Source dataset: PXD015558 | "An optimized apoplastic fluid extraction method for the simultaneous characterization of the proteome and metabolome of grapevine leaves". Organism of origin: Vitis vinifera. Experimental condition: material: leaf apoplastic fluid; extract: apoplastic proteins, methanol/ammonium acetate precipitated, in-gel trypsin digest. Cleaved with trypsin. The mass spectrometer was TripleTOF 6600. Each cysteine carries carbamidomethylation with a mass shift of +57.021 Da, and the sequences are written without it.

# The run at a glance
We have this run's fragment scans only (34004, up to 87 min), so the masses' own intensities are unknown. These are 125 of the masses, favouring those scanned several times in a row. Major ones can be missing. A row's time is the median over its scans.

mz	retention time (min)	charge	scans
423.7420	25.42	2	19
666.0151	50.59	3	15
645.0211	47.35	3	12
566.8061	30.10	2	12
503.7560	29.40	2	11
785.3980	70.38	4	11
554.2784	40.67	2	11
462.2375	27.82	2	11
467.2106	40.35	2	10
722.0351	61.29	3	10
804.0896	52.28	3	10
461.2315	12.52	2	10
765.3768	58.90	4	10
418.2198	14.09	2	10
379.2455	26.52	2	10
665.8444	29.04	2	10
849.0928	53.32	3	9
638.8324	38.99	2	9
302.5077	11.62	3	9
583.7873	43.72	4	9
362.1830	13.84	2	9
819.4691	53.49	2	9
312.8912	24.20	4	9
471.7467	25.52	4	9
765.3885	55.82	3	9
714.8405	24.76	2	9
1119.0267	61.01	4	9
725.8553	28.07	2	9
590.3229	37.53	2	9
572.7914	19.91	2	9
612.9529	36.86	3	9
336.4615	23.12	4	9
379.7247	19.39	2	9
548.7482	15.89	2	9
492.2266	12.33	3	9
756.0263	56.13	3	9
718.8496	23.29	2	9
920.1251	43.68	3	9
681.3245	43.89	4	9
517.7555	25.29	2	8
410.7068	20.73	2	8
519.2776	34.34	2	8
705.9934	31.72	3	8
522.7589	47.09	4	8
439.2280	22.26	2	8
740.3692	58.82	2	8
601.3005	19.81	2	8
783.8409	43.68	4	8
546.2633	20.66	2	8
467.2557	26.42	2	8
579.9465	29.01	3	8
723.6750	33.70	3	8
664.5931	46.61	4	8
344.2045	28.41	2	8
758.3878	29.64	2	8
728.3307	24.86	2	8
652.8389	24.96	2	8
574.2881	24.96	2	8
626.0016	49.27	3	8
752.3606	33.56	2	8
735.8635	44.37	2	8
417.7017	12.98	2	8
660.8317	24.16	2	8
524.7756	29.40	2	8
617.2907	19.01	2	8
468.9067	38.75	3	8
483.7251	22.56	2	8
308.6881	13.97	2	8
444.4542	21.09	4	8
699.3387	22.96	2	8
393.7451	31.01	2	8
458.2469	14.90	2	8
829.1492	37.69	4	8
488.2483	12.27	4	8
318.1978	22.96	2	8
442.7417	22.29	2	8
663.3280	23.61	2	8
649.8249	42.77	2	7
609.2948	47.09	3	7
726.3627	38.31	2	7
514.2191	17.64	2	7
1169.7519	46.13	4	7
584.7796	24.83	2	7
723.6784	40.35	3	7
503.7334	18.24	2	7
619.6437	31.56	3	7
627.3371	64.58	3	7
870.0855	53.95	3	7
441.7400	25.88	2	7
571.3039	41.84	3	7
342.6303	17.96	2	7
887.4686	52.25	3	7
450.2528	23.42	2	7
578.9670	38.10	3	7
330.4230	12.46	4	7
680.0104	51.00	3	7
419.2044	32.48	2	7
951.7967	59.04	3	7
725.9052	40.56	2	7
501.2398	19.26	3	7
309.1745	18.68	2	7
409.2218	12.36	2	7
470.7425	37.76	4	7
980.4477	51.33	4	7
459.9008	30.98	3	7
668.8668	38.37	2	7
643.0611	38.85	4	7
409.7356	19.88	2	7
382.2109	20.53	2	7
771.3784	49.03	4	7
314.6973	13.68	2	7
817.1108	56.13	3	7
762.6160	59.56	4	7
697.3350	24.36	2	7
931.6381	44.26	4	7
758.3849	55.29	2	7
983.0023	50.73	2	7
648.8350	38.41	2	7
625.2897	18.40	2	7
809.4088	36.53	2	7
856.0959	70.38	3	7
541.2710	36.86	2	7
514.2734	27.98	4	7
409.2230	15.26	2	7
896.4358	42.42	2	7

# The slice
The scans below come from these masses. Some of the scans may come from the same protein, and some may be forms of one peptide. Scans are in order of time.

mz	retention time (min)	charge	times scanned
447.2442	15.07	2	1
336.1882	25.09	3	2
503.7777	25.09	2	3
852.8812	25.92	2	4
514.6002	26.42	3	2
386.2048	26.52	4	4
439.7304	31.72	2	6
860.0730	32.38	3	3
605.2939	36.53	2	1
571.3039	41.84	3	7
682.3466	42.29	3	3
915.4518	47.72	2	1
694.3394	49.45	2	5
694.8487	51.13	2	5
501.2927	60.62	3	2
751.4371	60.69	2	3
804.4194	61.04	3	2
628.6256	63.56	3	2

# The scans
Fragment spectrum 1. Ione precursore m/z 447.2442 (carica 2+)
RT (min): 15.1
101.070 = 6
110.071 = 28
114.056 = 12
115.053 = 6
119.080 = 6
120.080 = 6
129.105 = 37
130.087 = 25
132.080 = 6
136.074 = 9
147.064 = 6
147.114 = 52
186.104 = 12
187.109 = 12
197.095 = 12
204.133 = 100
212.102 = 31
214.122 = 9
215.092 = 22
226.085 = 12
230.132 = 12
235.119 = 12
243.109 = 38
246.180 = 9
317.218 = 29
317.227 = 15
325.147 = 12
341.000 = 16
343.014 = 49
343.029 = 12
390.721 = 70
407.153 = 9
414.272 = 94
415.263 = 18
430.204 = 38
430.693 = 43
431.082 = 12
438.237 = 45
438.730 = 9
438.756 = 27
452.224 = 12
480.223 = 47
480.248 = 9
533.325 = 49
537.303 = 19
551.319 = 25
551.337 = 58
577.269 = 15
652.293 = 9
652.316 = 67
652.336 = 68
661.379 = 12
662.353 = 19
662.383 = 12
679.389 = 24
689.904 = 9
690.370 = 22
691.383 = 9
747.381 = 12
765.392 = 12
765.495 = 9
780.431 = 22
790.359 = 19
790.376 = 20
Rank 1: (+42.01)-ATQHPIGK [99%]
What each peak is: 101.070: imm(Q) | 110.071: imm(H) | 114.056: b1 | 129.105: y1-H2O | 130.087: y1-NH3 | 147.114: y1 | 187.109: a2 | 197.095: b2-H2O | 204.133: y2 | 235.119: int. HP | 317.218: y3 | 325.147: b3-H2O | 390.721: y7++ | 414.272: y4 | 438.237: parent-H2O++ | 438.730: parent-NH3++ | 452.224: a4 | 480.223: b4 | 551.337: y5 | 577.269: b5 | 662.353: y6-NH3 | 679.389: y6 | 690.370: b6 | 691.383: b6 iso1 | 747.381: b7 | 780.431: y7

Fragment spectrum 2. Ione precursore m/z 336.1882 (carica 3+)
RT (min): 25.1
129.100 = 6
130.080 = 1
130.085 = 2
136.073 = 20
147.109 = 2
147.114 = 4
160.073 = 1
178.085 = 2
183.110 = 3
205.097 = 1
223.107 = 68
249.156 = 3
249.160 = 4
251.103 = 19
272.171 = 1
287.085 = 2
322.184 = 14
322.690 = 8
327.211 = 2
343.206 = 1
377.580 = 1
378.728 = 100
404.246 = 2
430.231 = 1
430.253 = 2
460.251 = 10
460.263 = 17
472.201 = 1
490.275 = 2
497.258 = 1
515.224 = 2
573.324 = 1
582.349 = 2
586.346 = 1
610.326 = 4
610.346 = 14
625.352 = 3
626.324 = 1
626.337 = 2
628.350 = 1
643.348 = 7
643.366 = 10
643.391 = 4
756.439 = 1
Rank 1: SYLGRPWK [99%]
What each peak is: 129.100: y1-H2O | 130.085: y1-NH3 | 136.073: imm(Y) | 147.114: y1 | 223.107: a2 | 251.103: b2 | 322.184: y5++ | 322.690: y5++ iso1 | 327.211: int. LGR | 378.728: y6++ | 430.253: y3 | 460.263: y7++ | 490.275: int. YLGR | 497.258: int. GRPW | 586.346: y4 | 626.337: y5-NH3 | 643.366: y5 | 756.439: y6

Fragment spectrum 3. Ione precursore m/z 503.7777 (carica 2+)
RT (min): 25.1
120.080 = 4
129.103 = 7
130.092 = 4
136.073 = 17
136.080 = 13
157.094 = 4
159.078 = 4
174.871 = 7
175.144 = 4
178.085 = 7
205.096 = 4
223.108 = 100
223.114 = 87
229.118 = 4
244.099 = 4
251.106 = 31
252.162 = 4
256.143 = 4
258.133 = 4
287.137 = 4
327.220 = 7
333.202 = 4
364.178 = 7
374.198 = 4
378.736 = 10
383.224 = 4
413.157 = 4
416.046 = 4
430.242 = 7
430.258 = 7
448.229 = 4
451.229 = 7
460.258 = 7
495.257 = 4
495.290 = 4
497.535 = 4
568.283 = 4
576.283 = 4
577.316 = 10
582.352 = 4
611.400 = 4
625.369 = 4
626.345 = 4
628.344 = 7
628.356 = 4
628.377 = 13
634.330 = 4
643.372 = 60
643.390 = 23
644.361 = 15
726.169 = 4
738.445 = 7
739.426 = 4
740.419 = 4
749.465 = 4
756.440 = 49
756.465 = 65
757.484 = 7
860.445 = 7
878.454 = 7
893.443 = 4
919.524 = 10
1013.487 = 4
Same neutral mass as scan 2, at another charge and at about the same time. The peaks in common include scan 2's b2, y3, y5, y6, y6++ and y7++.
Rank 1: SYLGRPWK [99%]
What each peak is: 129.103: y1-H2O | 130.092: y1-NH3 | 136.073: imm(Y) | 223.108: a2 | 251.106: b2 | 327.220: int. LGR | 333.202: y2 | 364.178: b3 | 378.736: y6++ | 430.242: y3 | 460.258: y7++ | 495.257: parent-NH3++ | 577.316: b5 | 626.345: y5-NH3 | 643.372: y5 | 739.426: y6-NH3 | 740.419: y6-NH3 iso1 | 756.440: y6 | 860.445: b7 | 919.524: y7

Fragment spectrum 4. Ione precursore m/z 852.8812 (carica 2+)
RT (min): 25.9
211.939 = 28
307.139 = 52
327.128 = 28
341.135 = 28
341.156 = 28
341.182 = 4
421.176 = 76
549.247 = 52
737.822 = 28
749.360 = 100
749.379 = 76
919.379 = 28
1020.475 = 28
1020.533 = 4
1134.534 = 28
Rank 1: DDPNENTGISIQNCK [90%]
What each peak is: 307.139: y2 | 327.128: int. DPN | 421.176: y3 | 549.247: y4 | 737.822: y13++ | 749.360: y6 | 1020.533: y9 | 1134.534: y10

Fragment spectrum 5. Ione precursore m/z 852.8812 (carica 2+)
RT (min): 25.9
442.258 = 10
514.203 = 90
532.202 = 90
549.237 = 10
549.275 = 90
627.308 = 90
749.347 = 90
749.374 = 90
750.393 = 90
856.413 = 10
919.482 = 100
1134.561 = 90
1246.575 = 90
Rank 1: DDPNENTGISIQNCK [90%]
What each peak is: 532.202: y4-NH3 | 549.237: y4 | 749.374: y6 | 919.482: y8 | 1134.561: y10 | 1246.575: y11-NH3

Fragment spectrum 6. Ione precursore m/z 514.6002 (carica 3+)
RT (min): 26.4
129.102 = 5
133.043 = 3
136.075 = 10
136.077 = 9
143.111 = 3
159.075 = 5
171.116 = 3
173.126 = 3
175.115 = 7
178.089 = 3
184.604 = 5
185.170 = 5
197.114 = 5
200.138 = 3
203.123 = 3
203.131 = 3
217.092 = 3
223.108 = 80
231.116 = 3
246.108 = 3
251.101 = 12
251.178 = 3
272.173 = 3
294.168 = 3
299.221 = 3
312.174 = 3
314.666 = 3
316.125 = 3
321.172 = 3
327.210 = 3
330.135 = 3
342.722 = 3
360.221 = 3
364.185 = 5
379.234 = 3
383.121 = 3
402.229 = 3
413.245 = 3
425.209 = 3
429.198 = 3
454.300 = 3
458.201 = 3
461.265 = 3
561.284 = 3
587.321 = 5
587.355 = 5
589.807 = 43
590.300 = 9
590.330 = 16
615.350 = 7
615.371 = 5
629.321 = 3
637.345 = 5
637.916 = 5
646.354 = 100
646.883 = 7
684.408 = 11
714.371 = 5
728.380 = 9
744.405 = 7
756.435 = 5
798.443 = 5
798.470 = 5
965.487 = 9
Relative to scan 2, the neutral mass is about 535.24 Da heavier. Recurring here: scan 2's b2. Shifted by that mass, divided by the ion's charge: scan 2's y3 to 965.487 (y7 here), y5++ to 589.807 (y9++ here), y6++ to 646.354 (y10++ here).
Rank 1: SYLGRPWKEYSR [99%]
What each peak is: 136.075: imm(Y) | 171.116: int. LG | 175.115: y1 | 223.108: a2 | 251.101: b2 | 327.210: int. LGR | 364.185: b3 | 425.209: y3 | 561.284: y8++ | 589.807: y9++ | 590.300: y9++ iso1 | 637.345: y10-H2O++ | 646.354: y10++ | 965.487: y7

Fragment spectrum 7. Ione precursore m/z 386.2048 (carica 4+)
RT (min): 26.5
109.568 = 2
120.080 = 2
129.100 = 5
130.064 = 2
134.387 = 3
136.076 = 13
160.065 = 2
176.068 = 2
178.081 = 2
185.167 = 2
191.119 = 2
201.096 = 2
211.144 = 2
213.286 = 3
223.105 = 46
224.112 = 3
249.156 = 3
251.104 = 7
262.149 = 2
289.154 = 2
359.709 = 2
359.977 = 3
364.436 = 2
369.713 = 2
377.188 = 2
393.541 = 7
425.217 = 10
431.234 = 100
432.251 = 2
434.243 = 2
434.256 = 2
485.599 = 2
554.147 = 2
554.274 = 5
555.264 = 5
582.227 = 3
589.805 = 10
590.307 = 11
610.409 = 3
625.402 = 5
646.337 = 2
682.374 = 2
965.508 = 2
The same neutral mass as scan 6, at another charge and at about the same time. Shared peaks include that scan's b2, y3, y7 and y9++.
Rank 1: SYLGRPWKEYSR [98%]
What each peak is: 136.076: imm(Y) | 223.105: a2 | 224.112: a2 iso1 | 251.104: b2 | 262.149: y2 | 289.154: b5++ | 393.541: y9+++ | 425.217: y3 | 431.234: y10+++ | 485.599: y11+++ | 554.274: y4 | 589.805: y9++ | 590.307: y9++ iso1 | 646.337: y10++ | 682.374: y5 | 965.508: y7

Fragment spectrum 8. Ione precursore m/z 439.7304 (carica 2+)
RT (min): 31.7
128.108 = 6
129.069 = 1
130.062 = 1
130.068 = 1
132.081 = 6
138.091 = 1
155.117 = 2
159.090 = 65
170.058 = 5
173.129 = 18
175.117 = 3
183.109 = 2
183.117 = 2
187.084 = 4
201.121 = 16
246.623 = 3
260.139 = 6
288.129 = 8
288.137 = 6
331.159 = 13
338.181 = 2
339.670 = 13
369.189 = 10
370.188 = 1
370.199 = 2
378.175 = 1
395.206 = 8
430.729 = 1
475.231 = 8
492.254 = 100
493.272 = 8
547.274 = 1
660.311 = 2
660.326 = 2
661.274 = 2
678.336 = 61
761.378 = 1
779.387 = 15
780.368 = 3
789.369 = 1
Rank 1: VTWPGYR [99%]
What each peak is: 159.090: imm(W) | 173.129: a2 | 175.117: y1 | 183.109: b2-H2O | 201.121: b2 | 246.623: y4++ | 260.139: int. TW-CO | 288.137: int. TW | 331.159: y5-NH3++ | 338.181: y2 | 339.670: y5++ | 369.189: b3-H2O | 370.188: b3-H2O iso1 | 370.199: b3-H2O iso1 | 378.175: y3-NH3 | 395.206: y3 | 430.729: parent-H2O++ | 475.231: y4-NH3 | 492.254: y4 | 678.336: y5 | 761.378: y6-H2O | 779.387: y6

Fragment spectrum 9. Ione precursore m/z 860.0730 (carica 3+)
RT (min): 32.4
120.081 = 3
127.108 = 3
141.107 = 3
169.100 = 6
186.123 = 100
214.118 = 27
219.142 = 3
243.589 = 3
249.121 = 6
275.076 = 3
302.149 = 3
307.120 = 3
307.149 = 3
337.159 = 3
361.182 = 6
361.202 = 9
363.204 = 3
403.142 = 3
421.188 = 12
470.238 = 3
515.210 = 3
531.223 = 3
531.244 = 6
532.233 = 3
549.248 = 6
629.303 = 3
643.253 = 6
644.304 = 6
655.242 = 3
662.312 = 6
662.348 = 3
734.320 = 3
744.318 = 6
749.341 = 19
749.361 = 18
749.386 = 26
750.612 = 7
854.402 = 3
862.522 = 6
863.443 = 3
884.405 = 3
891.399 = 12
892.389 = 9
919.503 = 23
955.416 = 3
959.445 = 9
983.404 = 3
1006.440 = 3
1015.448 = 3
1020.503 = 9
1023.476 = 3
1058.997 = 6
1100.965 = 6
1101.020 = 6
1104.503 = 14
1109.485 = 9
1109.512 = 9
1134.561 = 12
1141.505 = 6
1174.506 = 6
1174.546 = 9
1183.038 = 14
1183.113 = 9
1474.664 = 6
Compared with scan 5, this peptide measures about 873.45 Da heavier. Recurring here: that scan's y4, y6, y8 and y10.
Rank 1: NVFTAQGRDDPNENTGISIQNCK [99%]
What each peak is: 120.081: imm(F) | 186.123: a2 | 214.118: b2 | 249.121: int. FT | 275.076: int. NC | 307.149: y2 | 361.182: b3 | 403.142: int. QNC | 421.188: y3 | 532.233: y4-NH3 | 549.248: y4 | 644.304: b6-NH3 | 662.312: y5 | 749.361: y6 | 854.402: parent-NH3+++ | 919.503: y8 | 959.445: y17++ | 1006.440: b19-H2O++ | 1015.448: b19++ | 1020.503: y9 | 1023.476: y18++ | 1058.997: y19++ | 1101.020: y20-NH3++ | 1104.503: b10 | 1109.512: y20++ | 1134.561: y10 | 1174.546: y21-NH3++ | 1183.038: y21++ | 1474.664: y13

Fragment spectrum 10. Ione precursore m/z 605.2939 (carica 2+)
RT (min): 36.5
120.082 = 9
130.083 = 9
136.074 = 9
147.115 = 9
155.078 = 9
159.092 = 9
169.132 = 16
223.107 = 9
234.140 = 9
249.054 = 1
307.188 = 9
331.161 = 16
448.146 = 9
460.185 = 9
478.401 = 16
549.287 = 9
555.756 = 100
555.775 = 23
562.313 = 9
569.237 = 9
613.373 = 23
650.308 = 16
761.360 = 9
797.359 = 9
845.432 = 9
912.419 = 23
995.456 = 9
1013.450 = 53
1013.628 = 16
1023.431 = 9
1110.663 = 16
Rank 1: VPTDFGDFPSK [98%]
What each peak is: 120.082: imm(F) | 130.083: y1-NH3 | 147.115: y1 | 169.132: a2 | 234.140: y2 | 555.756: y10++ | 650.308: y6 | 797.359: y7 | 912.419: y8 | 995.456: y9-H2O | 1013.450: y9

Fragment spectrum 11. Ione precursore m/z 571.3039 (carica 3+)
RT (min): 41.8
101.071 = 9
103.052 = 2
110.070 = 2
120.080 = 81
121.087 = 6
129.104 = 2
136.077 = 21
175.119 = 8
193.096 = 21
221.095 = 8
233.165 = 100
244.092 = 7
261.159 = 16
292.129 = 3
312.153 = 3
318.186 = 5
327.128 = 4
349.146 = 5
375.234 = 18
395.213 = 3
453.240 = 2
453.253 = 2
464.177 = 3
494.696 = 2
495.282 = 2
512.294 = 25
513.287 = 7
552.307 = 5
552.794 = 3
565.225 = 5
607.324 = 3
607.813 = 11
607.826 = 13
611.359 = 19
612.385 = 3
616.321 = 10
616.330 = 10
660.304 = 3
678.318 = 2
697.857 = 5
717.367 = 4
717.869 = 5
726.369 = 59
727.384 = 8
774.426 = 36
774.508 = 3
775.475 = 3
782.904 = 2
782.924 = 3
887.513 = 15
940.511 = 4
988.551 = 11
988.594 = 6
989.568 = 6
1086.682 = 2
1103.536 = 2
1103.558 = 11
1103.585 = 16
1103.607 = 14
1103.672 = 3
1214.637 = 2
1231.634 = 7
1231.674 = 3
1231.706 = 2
Rank 1: FIGYQDTLYVHSLR [90%]
What each peak is: 101.071: imm(Q) | 110.070: imm(H) | 120.080: imm(F) | 136.077: imm(Y) | 175.119: y1 | 193.096: int. GY-CO | 221.095: int. GY | 233.165: a2 | 244.092: int. QD | 261.159: b2 | 292.129: int. YQ | 318.186: b3 | 349.146: int. GYQ | 375.234: y3 | 464.177: int. GYQD | 512.294: y4 | 513.287: int. LYVH | 552.307: y9++ | 607.324: y10-H2O++ | 607.813: y10-NH3++ | 611.359: y5 | 616.321: y10++ | 697.857: y11++ | 717.367: y12-H2O++ | 717.869: y12-NH3++ | 726.369: y12++ | 774.426: y6 | 782.904: y13++ | 887.513: y7 | 988.551: y8 | 989.568: y8 iso1 | 1103.585: y9 | 1214.637: y10-NH3 | 1231.634: y10

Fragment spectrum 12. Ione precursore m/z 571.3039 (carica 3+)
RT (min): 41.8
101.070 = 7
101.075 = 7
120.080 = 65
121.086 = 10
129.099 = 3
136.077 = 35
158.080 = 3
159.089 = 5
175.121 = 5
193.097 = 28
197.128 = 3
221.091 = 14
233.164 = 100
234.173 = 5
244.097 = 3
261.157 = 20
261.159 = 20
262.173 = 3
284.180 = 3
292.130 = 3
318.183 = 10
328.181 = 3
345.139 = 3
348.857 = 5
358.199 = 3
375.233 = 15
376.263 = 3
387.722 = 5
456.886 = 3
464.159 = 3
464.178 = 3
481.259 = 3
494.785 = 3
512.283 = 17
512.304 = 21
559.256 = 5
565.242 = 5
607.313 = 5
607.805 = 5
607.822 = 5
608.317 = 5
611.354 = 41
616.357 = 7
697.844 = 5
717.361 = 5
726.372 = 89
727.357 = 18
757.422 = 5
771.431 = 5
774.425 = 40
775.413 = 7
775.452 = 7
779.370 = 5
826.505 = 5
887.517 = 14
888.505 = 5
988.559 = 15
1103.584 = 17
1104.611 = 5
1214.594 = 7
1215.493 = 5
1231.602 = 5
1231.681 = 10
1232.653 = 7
The same precursor as scan 11 and at about the same time. Recurring here: scan 11's y4, y5, y6, y7, y8, y9, y11++ and y12++.
Rank 1: FIGYQDTLYVHSLR [90%]
What each peak is: 101.070: imm(Q) | 120.080: imm(F) | 136.077: imm(Y) | 175.121: y1 | 193.097: int. GY-CO | 221.091: int. GY | 233.164: a2 | 244.097: int. QD | 261.159: b2 | 292.130: int. YQ | 318.183: b3 | 345.139: int. QDT | 358.199: y3-NH3 | 375.233: y3 | 387.722: y6++ | 464.178: int. GYQD | 481.259: b4 | 494.785: y8++ | 512.304: y4 | 607.313: y10-H2O++ | 607.805: y10-NH3++ | 607.822: y10-H2O++ iso1 | 608.317: y10-H2O++ iso2 | 611.354: y5 | 697.844: y11++ | 717.361: y12-H2O++ | 726.372: y12++ | 757.422: y6-NH3 | 774.425: y6 | 887.517: y7 | 988.559: y8 | 1103.584: y9 | 1214.594: y10-NH3 | 1231.681: y10

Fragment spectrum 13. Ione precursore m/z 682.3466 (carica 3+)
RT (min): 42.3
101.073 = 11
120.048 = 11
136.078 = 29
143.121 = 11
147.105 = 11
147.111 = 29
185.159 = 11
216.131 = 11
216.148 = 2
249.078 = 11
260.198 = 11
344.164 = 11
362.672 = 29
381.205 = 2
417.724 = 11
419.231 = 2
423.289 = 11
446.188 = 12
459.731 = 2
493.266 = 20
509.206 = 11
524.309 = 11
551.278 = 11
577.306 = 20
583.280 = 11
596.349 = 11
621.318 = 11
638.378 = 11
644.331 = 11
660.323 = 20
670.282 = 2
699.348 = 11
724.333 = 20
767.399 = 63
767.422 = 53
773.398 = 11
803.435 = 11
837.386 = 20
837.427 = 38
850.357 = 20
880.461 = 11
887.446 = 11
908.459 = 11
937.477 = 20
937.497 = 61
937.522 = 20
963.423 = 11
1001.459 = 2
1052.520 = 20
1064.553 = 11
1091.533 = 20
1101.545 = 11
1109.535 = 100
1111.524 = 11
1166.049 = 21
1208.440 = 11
Rank 1: SKTM(+15.99)LM(+15.99)LVGDGLENTYIK [99%]
What each peak is: 136.078: imm(Y) | 147.111: y1 | 216.131: b2 | 260.198: y2 | 362.672: b6++ | 419.231: b7++ | 459.731: b8-H2O++ | 509.206: int. TM(+15.99)LM(+15.99) | 524.309: y4 | 577.306: b5 | 583.280: b11++ | 621.318: y5-NH3 | 724.333: b6 | 767.399: y6 | 837.427: b7 | 880.461: y7 | 937.497: y8 | 1052.520: y9 | 1091.533: b10-NH3 | 1101.545: b11-CH4SO | 1109.535: y10

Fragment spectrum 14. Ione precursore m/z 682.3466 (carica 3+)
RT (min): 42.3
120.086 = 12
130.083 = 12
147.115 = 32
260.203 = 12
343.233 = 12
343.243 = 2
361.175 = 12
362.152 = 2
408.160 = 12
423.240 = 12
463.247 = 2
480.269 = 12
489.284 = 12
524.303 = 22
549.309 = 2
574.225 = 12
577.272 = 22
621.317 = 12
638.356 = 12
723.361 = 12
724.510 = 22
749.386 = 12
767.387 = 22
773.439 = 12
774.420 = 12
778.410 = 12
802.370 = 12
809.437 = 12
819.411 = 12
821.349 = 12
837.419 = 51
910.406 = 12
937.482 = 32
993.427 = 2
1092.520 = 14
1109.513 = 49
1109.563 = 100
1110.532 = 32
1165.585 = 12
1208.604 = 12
Same precursor as scan 13 and at about the same time. The peaks in common include scan 13's b7, y1, y2, y4, y6 and y8.
Rank 1: SKTM(+15.99)LM(+15.99)LVGDGLENTYIK [99%]
What each peak is: 130.083: y1-NH3 | 147.115: y1 | 260.203: y2 | 408.160: int. M(+15.99)LM(+15.99) | 524.303: y4 | 621.317: y5-NH3 | 638.356: y5 | 749.386: y6-H2O | 767.387: y6 | 809.437: a7 | 819.411: b7-H2O | 837.419: b7 | 937.482: y8 | 1092.520: y10-NH3 | 1109.563: y10 | 1165.585: b11 | 1208.604: y11

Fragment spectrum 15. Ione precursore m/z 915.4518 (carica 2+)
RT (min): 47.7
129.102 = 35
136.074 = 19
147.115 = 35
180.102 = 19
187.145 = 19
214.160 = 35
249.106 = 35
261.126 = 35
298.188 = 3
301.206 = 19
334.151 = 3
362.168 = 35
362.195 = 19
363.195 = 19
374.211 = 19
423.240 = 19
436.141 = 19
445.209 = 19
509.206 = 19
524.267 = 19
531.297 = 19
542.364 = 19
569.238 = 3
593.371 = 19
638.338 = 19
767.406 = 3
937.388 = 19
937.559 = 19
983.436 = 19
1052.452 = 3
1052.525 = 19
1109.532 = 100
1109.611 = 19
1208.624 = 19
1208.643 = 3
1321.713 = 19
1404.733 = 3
Compared with scan 13, the neutral mass is about 215.13 Da lighter. The peaks in common include scan 13's y1, y6, y9 and y10. Shifted by that mass: scan 13's b5 to 362.168 (b3 here), b6 to 509.206 (b4 here).
Rank 1: TM(+15.99)LM(+15.99)LVGDGLENTYIK [99%]
What each peak is: 129.102: y1-H2O | 136.074: imm(Y) | 147.115: y1 | 362.168: b3 | 374.211: int. LM(+15.99)L | 445.209: b4-CH4SO | 509.206: b4 | 638.338: y5 | 767.406: y6 | 1052.525: y9 | 1109.532: y10 | 1208.624: y11 | 1321.713: y12 | 1404.733: y13-CH4SO

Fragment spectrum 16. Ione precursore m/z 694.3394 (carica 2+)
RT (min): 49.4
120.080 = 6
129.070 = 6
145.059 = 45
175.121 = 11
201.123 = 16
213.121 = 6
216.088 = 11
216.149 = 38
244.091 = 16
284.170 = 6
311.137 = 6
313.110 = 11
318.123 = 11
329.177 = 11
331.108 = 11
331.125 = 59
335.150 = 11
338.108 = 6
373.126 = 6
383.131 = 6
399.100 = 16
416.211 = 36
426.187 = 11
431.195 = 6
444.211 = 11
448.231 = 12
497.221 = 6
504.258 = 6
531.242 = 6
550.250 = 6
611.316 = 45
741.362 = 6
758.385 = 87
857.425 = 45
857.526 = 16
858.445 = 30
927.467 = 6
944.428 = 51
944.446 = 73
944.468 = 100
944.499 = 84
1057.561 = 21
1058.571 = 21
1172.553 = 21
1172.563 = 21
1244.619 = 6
Rank 1: SGADLSVFYLCR [99%]
What each peak is: 120.080: imm(F) | 145.059: b2 | 175.121: y1 | 201.123: int. LS | 244.091: int. GAD | 311.137: int. FY | 313.110: b4-H2O | 318.123: y2-NH3 | 331.125: b4 | 335.150: y2 | 416.211: a5 | 426.187: b5-H2O | 431.195: y3-NH3 | 444.211: b5 | 448.231: y3 | 531.242: b6 | 611.316: y4 | 741.362: y5-NH3 | 758.385: y5 | 857.425: y6 | 927.467: y7-NH3 | 944.468: y7 | 1057.561: y8 | 1058.571: y8 iso1 | 1172.563: y9

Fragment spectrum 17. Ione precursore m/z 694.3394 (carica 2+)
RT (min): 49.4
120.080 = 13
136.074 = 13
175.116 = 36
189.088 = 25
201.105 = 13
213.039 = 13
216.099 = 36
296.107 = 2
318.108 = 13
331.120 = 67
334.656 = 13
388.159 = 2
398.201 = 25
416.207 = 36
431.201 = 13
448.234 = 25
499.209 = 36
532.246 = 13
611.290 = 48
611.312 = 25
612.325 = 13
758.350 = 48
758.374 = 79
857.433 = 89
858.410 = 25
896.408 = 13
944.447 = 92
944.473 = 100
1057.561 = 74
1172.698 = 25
Same precursor as scan 16 and at about the same time. Shared peaks include that scan's b4, y1, y3, y5, y6, y7 and y8.
Rank 1: SGADLSVFYLCR [99%]
What each peak is: 120.080: imm(F) | 136.074: imm(Y) | 175.116: y1 | 216.099: b3 | 331.120: b4 | 431.201: y3-NH3 | 448.234: y3 | 611.290: y4 | 758.374: y5 | 857.433: y6 | 944.473: y7 | 1057.561: y8

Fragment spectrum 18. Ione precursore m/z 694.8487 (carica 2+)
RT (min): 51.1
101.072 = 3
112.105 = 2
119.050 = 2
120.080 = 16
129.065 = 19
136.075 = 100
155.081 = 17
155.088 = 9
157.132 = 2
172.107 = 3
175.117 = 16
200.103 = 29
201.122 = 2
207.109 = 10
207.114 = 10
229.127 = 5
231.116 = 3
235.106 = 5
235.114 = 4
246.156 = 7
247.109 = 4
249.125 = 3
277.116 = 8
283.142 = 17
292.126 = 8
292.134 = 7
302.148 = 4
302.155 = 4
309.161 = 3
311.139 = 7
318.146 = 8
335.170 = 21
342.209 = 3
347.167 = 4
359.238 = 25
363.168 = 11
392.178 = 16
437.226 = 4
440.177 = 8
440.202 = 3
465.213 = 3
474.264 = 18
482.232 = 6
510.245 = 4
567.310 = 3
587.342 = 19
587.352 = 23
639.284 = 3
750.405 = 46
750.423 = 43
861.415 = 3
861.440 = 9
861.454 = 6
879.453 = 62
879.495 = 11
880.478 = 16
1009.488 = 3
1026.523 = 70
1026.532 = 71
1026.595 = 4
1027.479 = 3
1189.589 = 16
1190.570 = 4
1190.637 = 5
Rank 1: AGAYFEYLDIAR [99%]
What each peak is: 101.072: a2 | 120.080: imm(F) | 129.065: b2 | 136.075: imm(Y) | 172.107: a3 | 175.117: y1 | 200.103: b3 | 207.114: int. AY-CO | 229.127: y2-NH3 | 235.106: int. AY | 246.156: y2 | 249.125: int. FE-CO | 277.116: int. FE | 283.142: int. YF-CO | 292.126: int. GAY | 311.139: int. YF | 335.170: a4 | 342.209: y3-NH3 | 359.238: y3 | 363.168: b4 | 392.178: int. YLD | 440.177: int. YFE | 474.264: y4 | 510.245: b5 | 587.352: y5 | 639.284: b6 | 750.423: y6 | 861.440: y7-H2O | 879.453: y7 | 1009.488: y8-NH3 | 1026.523: y8 | 1189.589: y9

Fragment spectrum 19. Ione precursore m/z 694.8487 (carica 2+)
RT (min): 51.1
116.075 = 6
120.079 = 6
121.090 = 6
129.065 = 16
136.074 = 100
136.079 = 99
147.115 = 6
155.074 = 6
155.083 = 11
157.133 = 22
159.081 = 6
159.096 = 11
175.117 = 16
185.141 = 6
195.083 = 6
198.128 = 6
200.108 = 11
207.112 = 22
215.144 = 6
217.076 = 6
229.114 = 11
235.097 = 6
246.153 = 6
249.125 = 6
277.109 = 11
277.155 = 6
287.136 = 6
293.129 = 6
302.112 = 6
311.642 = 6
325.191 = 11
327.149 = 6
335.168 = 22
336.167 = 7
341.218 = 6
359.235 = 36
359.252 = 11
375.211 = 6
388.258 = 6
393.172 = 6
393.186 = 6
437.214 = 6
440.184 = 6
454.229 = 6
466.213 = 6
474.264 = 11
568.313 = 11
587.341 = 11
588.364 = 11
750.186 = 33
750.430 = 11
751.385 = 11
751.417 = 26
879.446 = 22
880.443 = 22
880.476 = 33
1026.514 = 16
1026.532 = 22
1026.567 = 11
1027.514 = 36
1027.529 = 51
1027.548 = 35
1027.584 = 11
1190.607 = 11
Same precursor as scan 18 and at about the same time. Recurring here: that scan's b2, y1, y2, y3, y4, y5, y7 and y8.
Rank 1: AGAYFEYLDIAR [99%]
What each peak is: 120.079: imm(F) | 129.065: b2 | 136.074: imm(Y) | 175.117: y1 | 246.153: y2 | 359.235: y3 | 440.184: int. YFE | 474.264: y4 | 587.341: y5 | 879.446: y7 | 880.443: y7 iso1 | 1026.532: y8

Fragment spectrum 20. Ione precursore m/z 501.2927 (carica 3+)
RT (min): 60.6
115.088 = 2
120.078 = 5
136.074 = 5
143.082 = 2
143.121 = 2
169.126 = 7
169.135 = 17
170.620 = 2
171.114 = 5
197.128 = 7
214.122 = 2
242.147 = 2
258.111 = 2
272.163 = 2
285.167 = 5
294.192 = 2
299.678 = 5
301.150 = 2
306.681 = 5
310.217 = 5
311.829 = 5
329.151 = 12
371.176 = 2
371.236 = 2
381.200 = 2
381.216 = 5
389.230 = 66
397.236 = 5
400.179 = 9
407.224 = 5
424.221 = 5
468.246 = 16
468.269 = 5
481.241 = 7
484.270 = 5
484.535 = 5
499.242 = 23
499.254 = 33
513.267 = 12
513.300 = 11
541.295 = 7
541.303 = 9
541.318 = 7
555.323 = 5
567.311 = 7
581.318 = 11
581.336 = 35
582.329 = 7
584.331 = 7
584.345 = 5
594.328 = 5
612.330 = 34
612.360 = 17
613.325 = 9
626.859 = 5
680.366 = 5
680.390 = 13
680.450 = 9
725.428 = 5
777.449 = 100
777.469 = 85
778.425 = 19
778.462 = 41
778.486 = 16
Rank 1: VAAAADLIPVLSSFK [99%]
What each peak is: 115.088: int. AA-CO | 120.078: imm(F) | 143.082: int. AA | 143.121: a2 | 169.135: int. PV-CO | 171.114: b2 | 197.128: int. PV | 214.122: int. AAA | 242.147: b3 | 258.111: int. AAD | 294.192: y2 | 310.217: int. IPV | 329.151: int. AAAD | 381.216: y3 | 389.230: y7++ | 468.246: y4 | 468.269: y14+++ | 481.241: b6-H2O | 499.254: b6 | 581.336: y5 | 584.345: a7 | 594.328: b7-H2O | 612.330: b7 | 613.325: b7 iso1 | 680.390: y6 | 725.428: b8 | 777.449: y7 | 778.462: y7 iso1

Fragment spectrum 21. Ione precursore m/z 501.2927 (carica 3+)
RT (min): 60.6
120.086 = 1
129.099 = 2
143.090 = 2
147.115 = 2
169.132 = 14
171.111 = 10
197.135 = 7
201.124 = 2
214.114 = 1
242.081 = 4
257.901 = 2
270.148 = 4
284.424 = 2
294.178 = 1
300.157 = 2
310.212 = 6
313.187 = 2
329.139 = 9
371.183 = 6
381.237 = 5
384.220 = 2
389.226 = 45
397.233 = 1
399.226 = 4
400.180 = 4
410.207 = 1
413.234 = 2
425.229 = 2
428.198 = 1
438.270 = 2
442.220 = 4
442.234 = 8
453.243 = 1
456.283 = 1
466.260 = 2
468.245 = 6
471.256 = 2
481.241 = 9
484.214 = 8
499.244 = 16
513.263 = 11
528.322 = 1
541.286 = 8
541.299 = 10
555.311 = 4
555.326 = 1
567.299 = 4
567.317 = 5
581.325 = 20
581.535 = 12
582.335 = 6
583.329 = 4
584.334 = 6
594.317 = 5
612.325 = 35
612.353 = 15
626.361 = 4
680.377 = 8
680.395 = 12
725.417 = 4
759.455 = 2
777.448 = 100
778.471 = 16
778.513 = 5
Same precursor as scan 20 and at about the same time. Recurring here: scan 20's b6, b7, b8, y4, y5, y6, y7 and y7++.
Rank 1: VAAAADLIPVLSSFK [99%]
What each peak is: 129.099: y1-H2O | 147.115: y1 | 171.111: b2 | 201.124: int. LS | 214.114: int. AAA | 294.178: y2 | 300.157: int. ADL | 310.212: int. IPV | 313.187: b4 | 329.139: int. AAAD | 371.183: int. AADL | 384.220: b5 | 389.226: y7++ | 413.234: int. ADLI | 468.245: y4 | 471.256: a6 | 481.241: b6-H2O | 499.244: b6 | 581.325: y5 | 582.335: y5 iso1 | 583.329: y5 iso2 | 584.334: a7 | 594.317: b7-H2O | 612.325: b7 | 680.395: y6 | 725.417: b8 | 759.455: y7-H2O | 777.448: y7

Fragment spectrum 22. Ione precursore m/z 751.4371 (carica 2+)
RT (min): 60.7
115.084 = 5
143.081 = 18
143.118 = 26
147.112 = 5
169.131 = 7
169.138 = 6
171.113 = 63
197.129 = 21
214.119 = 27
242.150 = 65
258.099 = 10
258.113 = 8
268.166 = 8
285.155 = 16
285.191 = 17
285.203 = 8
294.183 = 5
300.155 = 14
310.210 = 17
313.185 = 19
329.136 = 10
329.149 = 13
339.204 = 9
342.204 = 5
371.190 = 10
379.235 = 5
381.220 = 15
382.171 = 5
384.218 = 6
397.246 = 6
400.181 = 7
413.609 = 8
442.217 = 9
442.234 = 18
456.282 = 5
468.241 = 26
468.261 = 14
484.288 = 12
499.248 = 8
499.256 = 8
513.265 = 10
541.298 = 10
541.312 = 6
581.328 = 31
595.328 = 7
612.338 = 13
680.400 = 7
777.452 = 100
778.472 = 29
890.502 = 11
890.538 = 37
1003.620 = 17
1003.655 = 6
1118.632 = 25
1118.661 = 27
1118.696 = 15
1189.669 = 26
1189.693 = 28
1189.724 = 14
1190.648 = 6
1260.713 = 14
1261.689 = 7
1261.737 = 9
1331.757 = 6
Same neutral mass as scan 20, at another charge and at about the same time. The peaks in common include scan 20's b3, b6, b7, y3, y4, y5, y6 and y7.
Rank 1: VAAAADLIPVLSSFK [99%]
What each peak is: 115.084: int. AA-CO | 143.081: int. AA | 143.118: a2 | 147.112: y1 | 169.131: int. PV-CO | 171.113: b2 | 197.129: int. PV | 214.119: int. AAA | 242.150: b3 | 258.113: int. AAD | 285.155: int. AAAA | 285.191: a4 | 294.183: y2 | 300.155: int. ADL | 310.210: int. IPV | 313.185: b4 | 329.149: int. AAAD | 342.204: int. DLI | 371.190: int. AADL | 381.220: y3 | 384.218: b5 | 397.246: int. PVLS | 468.241: y4 | 499.248: b6 | 581.328: y5 | 595.328: y11++ | 612.338: b7 | 680.400: y6 | 777.452: y7 | 890.538: y8 | 1003.620: y9 | 1118.632: y10 | 1189.693: y11 | 1190.648: b13-H2O | 1260.713: y12 | 1261.737: y12 iso1 | 1331.757: y13

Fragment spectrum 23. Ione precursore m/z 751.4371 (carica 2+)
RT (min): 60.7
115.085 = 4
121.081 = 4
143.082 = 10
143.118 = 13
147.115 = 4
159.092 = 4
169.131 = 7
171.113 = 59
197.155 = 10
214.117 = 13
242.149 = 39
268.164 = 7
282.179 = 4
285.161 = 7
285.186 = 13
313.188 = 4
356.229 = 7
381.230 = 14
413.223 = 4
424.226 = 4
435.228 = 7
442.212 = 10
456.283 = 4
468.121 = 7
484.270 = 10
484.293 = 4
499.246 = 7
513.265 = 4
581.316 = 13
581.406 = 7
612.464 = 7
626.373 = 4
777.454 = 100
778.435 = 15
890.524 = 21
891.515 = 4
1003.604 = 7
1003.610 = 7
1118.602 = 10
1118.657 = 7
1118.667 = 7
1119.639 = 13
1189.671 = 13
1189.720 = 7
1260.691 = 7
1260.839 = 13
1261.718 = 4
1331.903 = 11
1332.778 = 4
The same precursor as scan 22 and at about the same time. The peaks in common include scan 22's y1, y5, y7, y8, y9, y10, y11 and y12.
Rank 1: VAAAADLIPVLSSFK [99%]
What each peak is: 115.085: int. AA-CO | 143.082: int. AA | 143.118: a2 | 147.115: y1 | 171.113: b2 | 214.117: int. AAA | 242.149: b3 | 285.186: a4 | 313.188: b4 | 435.228: int. LSSF | 484.270: int. PVLSS | 499.246: b6 | 581.316: y5 | 777.454: y7 | 890.524: y8 | 891.515: y8 iso1 | 1003.610: y9 | 1118.657: y10 | 1189.671: y11 | 1260.691: y12

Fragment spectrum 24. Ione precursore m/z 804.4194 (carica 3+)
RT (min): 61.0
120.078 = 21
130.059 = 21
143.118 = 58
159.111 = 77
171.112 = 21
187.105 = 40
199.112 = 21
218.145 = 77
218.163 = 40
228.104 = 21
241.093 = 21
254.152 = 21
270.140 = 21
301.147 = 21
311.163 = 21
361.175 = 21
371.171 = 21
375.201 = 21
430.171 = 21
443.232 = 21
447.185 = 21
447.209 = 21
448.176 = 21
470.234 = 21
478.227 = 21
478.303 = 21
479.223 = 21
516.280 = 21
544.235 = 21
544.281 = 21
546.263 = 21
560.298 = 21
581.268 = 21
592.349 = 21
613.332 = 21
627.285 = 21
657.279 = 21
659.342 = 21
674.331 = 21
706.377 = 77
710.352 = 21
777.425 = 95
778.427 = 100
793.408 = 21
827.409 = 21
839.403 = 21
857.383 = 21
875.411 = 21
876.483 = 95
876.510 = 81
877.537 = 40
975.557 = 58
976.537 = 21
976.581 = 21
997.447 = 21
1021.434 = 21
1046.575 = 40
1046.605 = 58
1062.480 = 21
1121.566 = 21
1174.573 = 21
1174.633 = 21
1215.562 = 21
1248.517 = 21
Rank 1: SVGGGWTTFQSGTVAVVANNFIAK [99%]
What each peak is: 120.078: imm(F) | 159.111: a2 | 187.105: b2 | 218.145: y2 | 301.147: b4 | 375.201: int. NFI | 478.227: int. TTFQ | 478.303: y4 | 544.235: b6 | 592.349: y5 | 627.285: b7-H2O | 706.377: y6 | 777.425: y7 | 875.411: b9-H2O | 876.483: y8 | 975.557: y9 | 1021.434: b10 | 1046.605: y10 | 1248.517: b13-H2O

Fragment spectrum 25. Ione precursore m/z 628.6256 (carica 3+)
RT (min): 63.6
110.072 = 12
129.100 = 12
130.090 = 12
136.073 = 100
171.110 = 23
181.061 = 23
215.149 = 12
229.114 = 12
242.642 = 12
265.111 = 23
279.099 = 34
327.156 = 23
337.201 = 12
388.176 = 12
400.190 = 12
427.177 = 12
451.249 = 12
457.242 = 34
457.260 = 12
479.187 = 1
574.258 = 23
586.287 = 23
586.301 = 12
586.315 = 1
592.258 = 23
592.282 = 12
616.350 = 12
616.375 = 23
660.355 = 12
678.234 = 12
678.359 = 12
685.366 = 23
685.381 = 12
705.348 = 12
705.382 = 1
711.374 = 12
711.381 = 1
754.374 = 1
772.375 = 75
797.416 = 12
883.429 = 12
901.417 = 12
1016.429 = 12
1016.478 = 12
Rank 1: YGIEEIYDESVEYFK [99%]
What each peak is: 129.100: y1-H2O | 130.090: y1-NH3 | 136.073: imm(Y) | 171.110: int. GI | 229.114: int. VE | 279.099: int. YD | 457.242: y3 | 574.258: b5-H2O | 586.287: y4 | 592.258: b5 | 685.366: y5 | 705.348: b6 | 754.374: y6-H2O | 772.375: y6 | 883.429: y7-H2O | 901.417: y7 | 1016.478: y8

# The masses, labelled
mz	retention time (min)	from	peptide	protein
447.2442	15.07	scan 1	(+42.01)-ATQHPIGK	ANR
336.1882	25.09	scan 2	SYLGRPWK	Pectinesterase (A0A438F3I2)
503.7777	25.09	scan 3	SYLGRPWK	Pectinesterase (A0A438F3I2)
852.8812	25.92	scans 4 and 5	DDPNENTGISIQNCK	Pectinesterase (A0A438F3I2)
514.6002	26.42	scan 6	SYLGRPWKEYSR	Pectinesterase (A0A438F3I2)
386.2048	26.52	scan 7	SYLGRPWKEYSR	Pectinesterase (A0A438F3I2)
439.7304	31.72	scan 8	VTWPGYR	Pectinesterase (A0A438F3I2)
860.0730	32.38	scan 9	NVFTAQGRDDPNENTGISIQNCK	Pectinesterase (A0A438F3I2)
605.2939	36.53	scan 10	VPTDFGDFPSK	ANR
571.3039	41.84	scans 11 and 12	FIGYQDTLYVHSLR	Pectinesterase (A0A438F3I2)
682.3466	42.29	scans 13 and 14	SKTM(+15.99)LM(+15.99)LVGDGLENTYIK	Pectinesterase (A0A438F3I2)
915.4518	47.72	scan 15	TM(+15.99)LM(+15.99)LVGDGLENTYIK	Pectinesterase (A0A438F3I2)
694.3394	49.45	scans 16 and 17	SGADLSVFYLCR	Pectinesterase (A0A438F3I2)
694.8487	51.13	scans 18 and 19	AGAYFEYLDIAR	Pectinesterase (A0A438F3I2)
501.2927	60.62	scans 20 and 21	VAAAADLIPVLSSFK	Pectinesterase (A0A438F3I2)
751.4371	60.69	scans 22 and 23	VAAAADLIPVLSSFK	Pectinesterase (A0A438F3I2)
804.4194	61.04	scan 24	SVGGGWTTFQSGTVAVVANNFIAK	Pectinesterase (A0A438F3I2)
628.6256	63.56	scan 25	YGIEEIYDESVEYFK	ANR

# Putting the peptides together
- Scans 1, 10 and 25: 3 peptides of Anthocyanidin reductase ((2S)-flavan-3-ol-forming) (ANR, D7U6G6). These scans cover residues 2-9, 288-298 and 317-331 of its 338 residues.
- Scans 2, 3, 4, 5, 6, 7, 8, 9, 11, 12, 13, 14, 15, 16, 17, 18, 19, 20, 21, 22, 23 and 24: 12 peptides of Pectinesterase (PME40_1, A0A438F3I2). These scans cover residues 310-339, 343-366, 386-411, 450-499 and 546-552 of its 589 residues.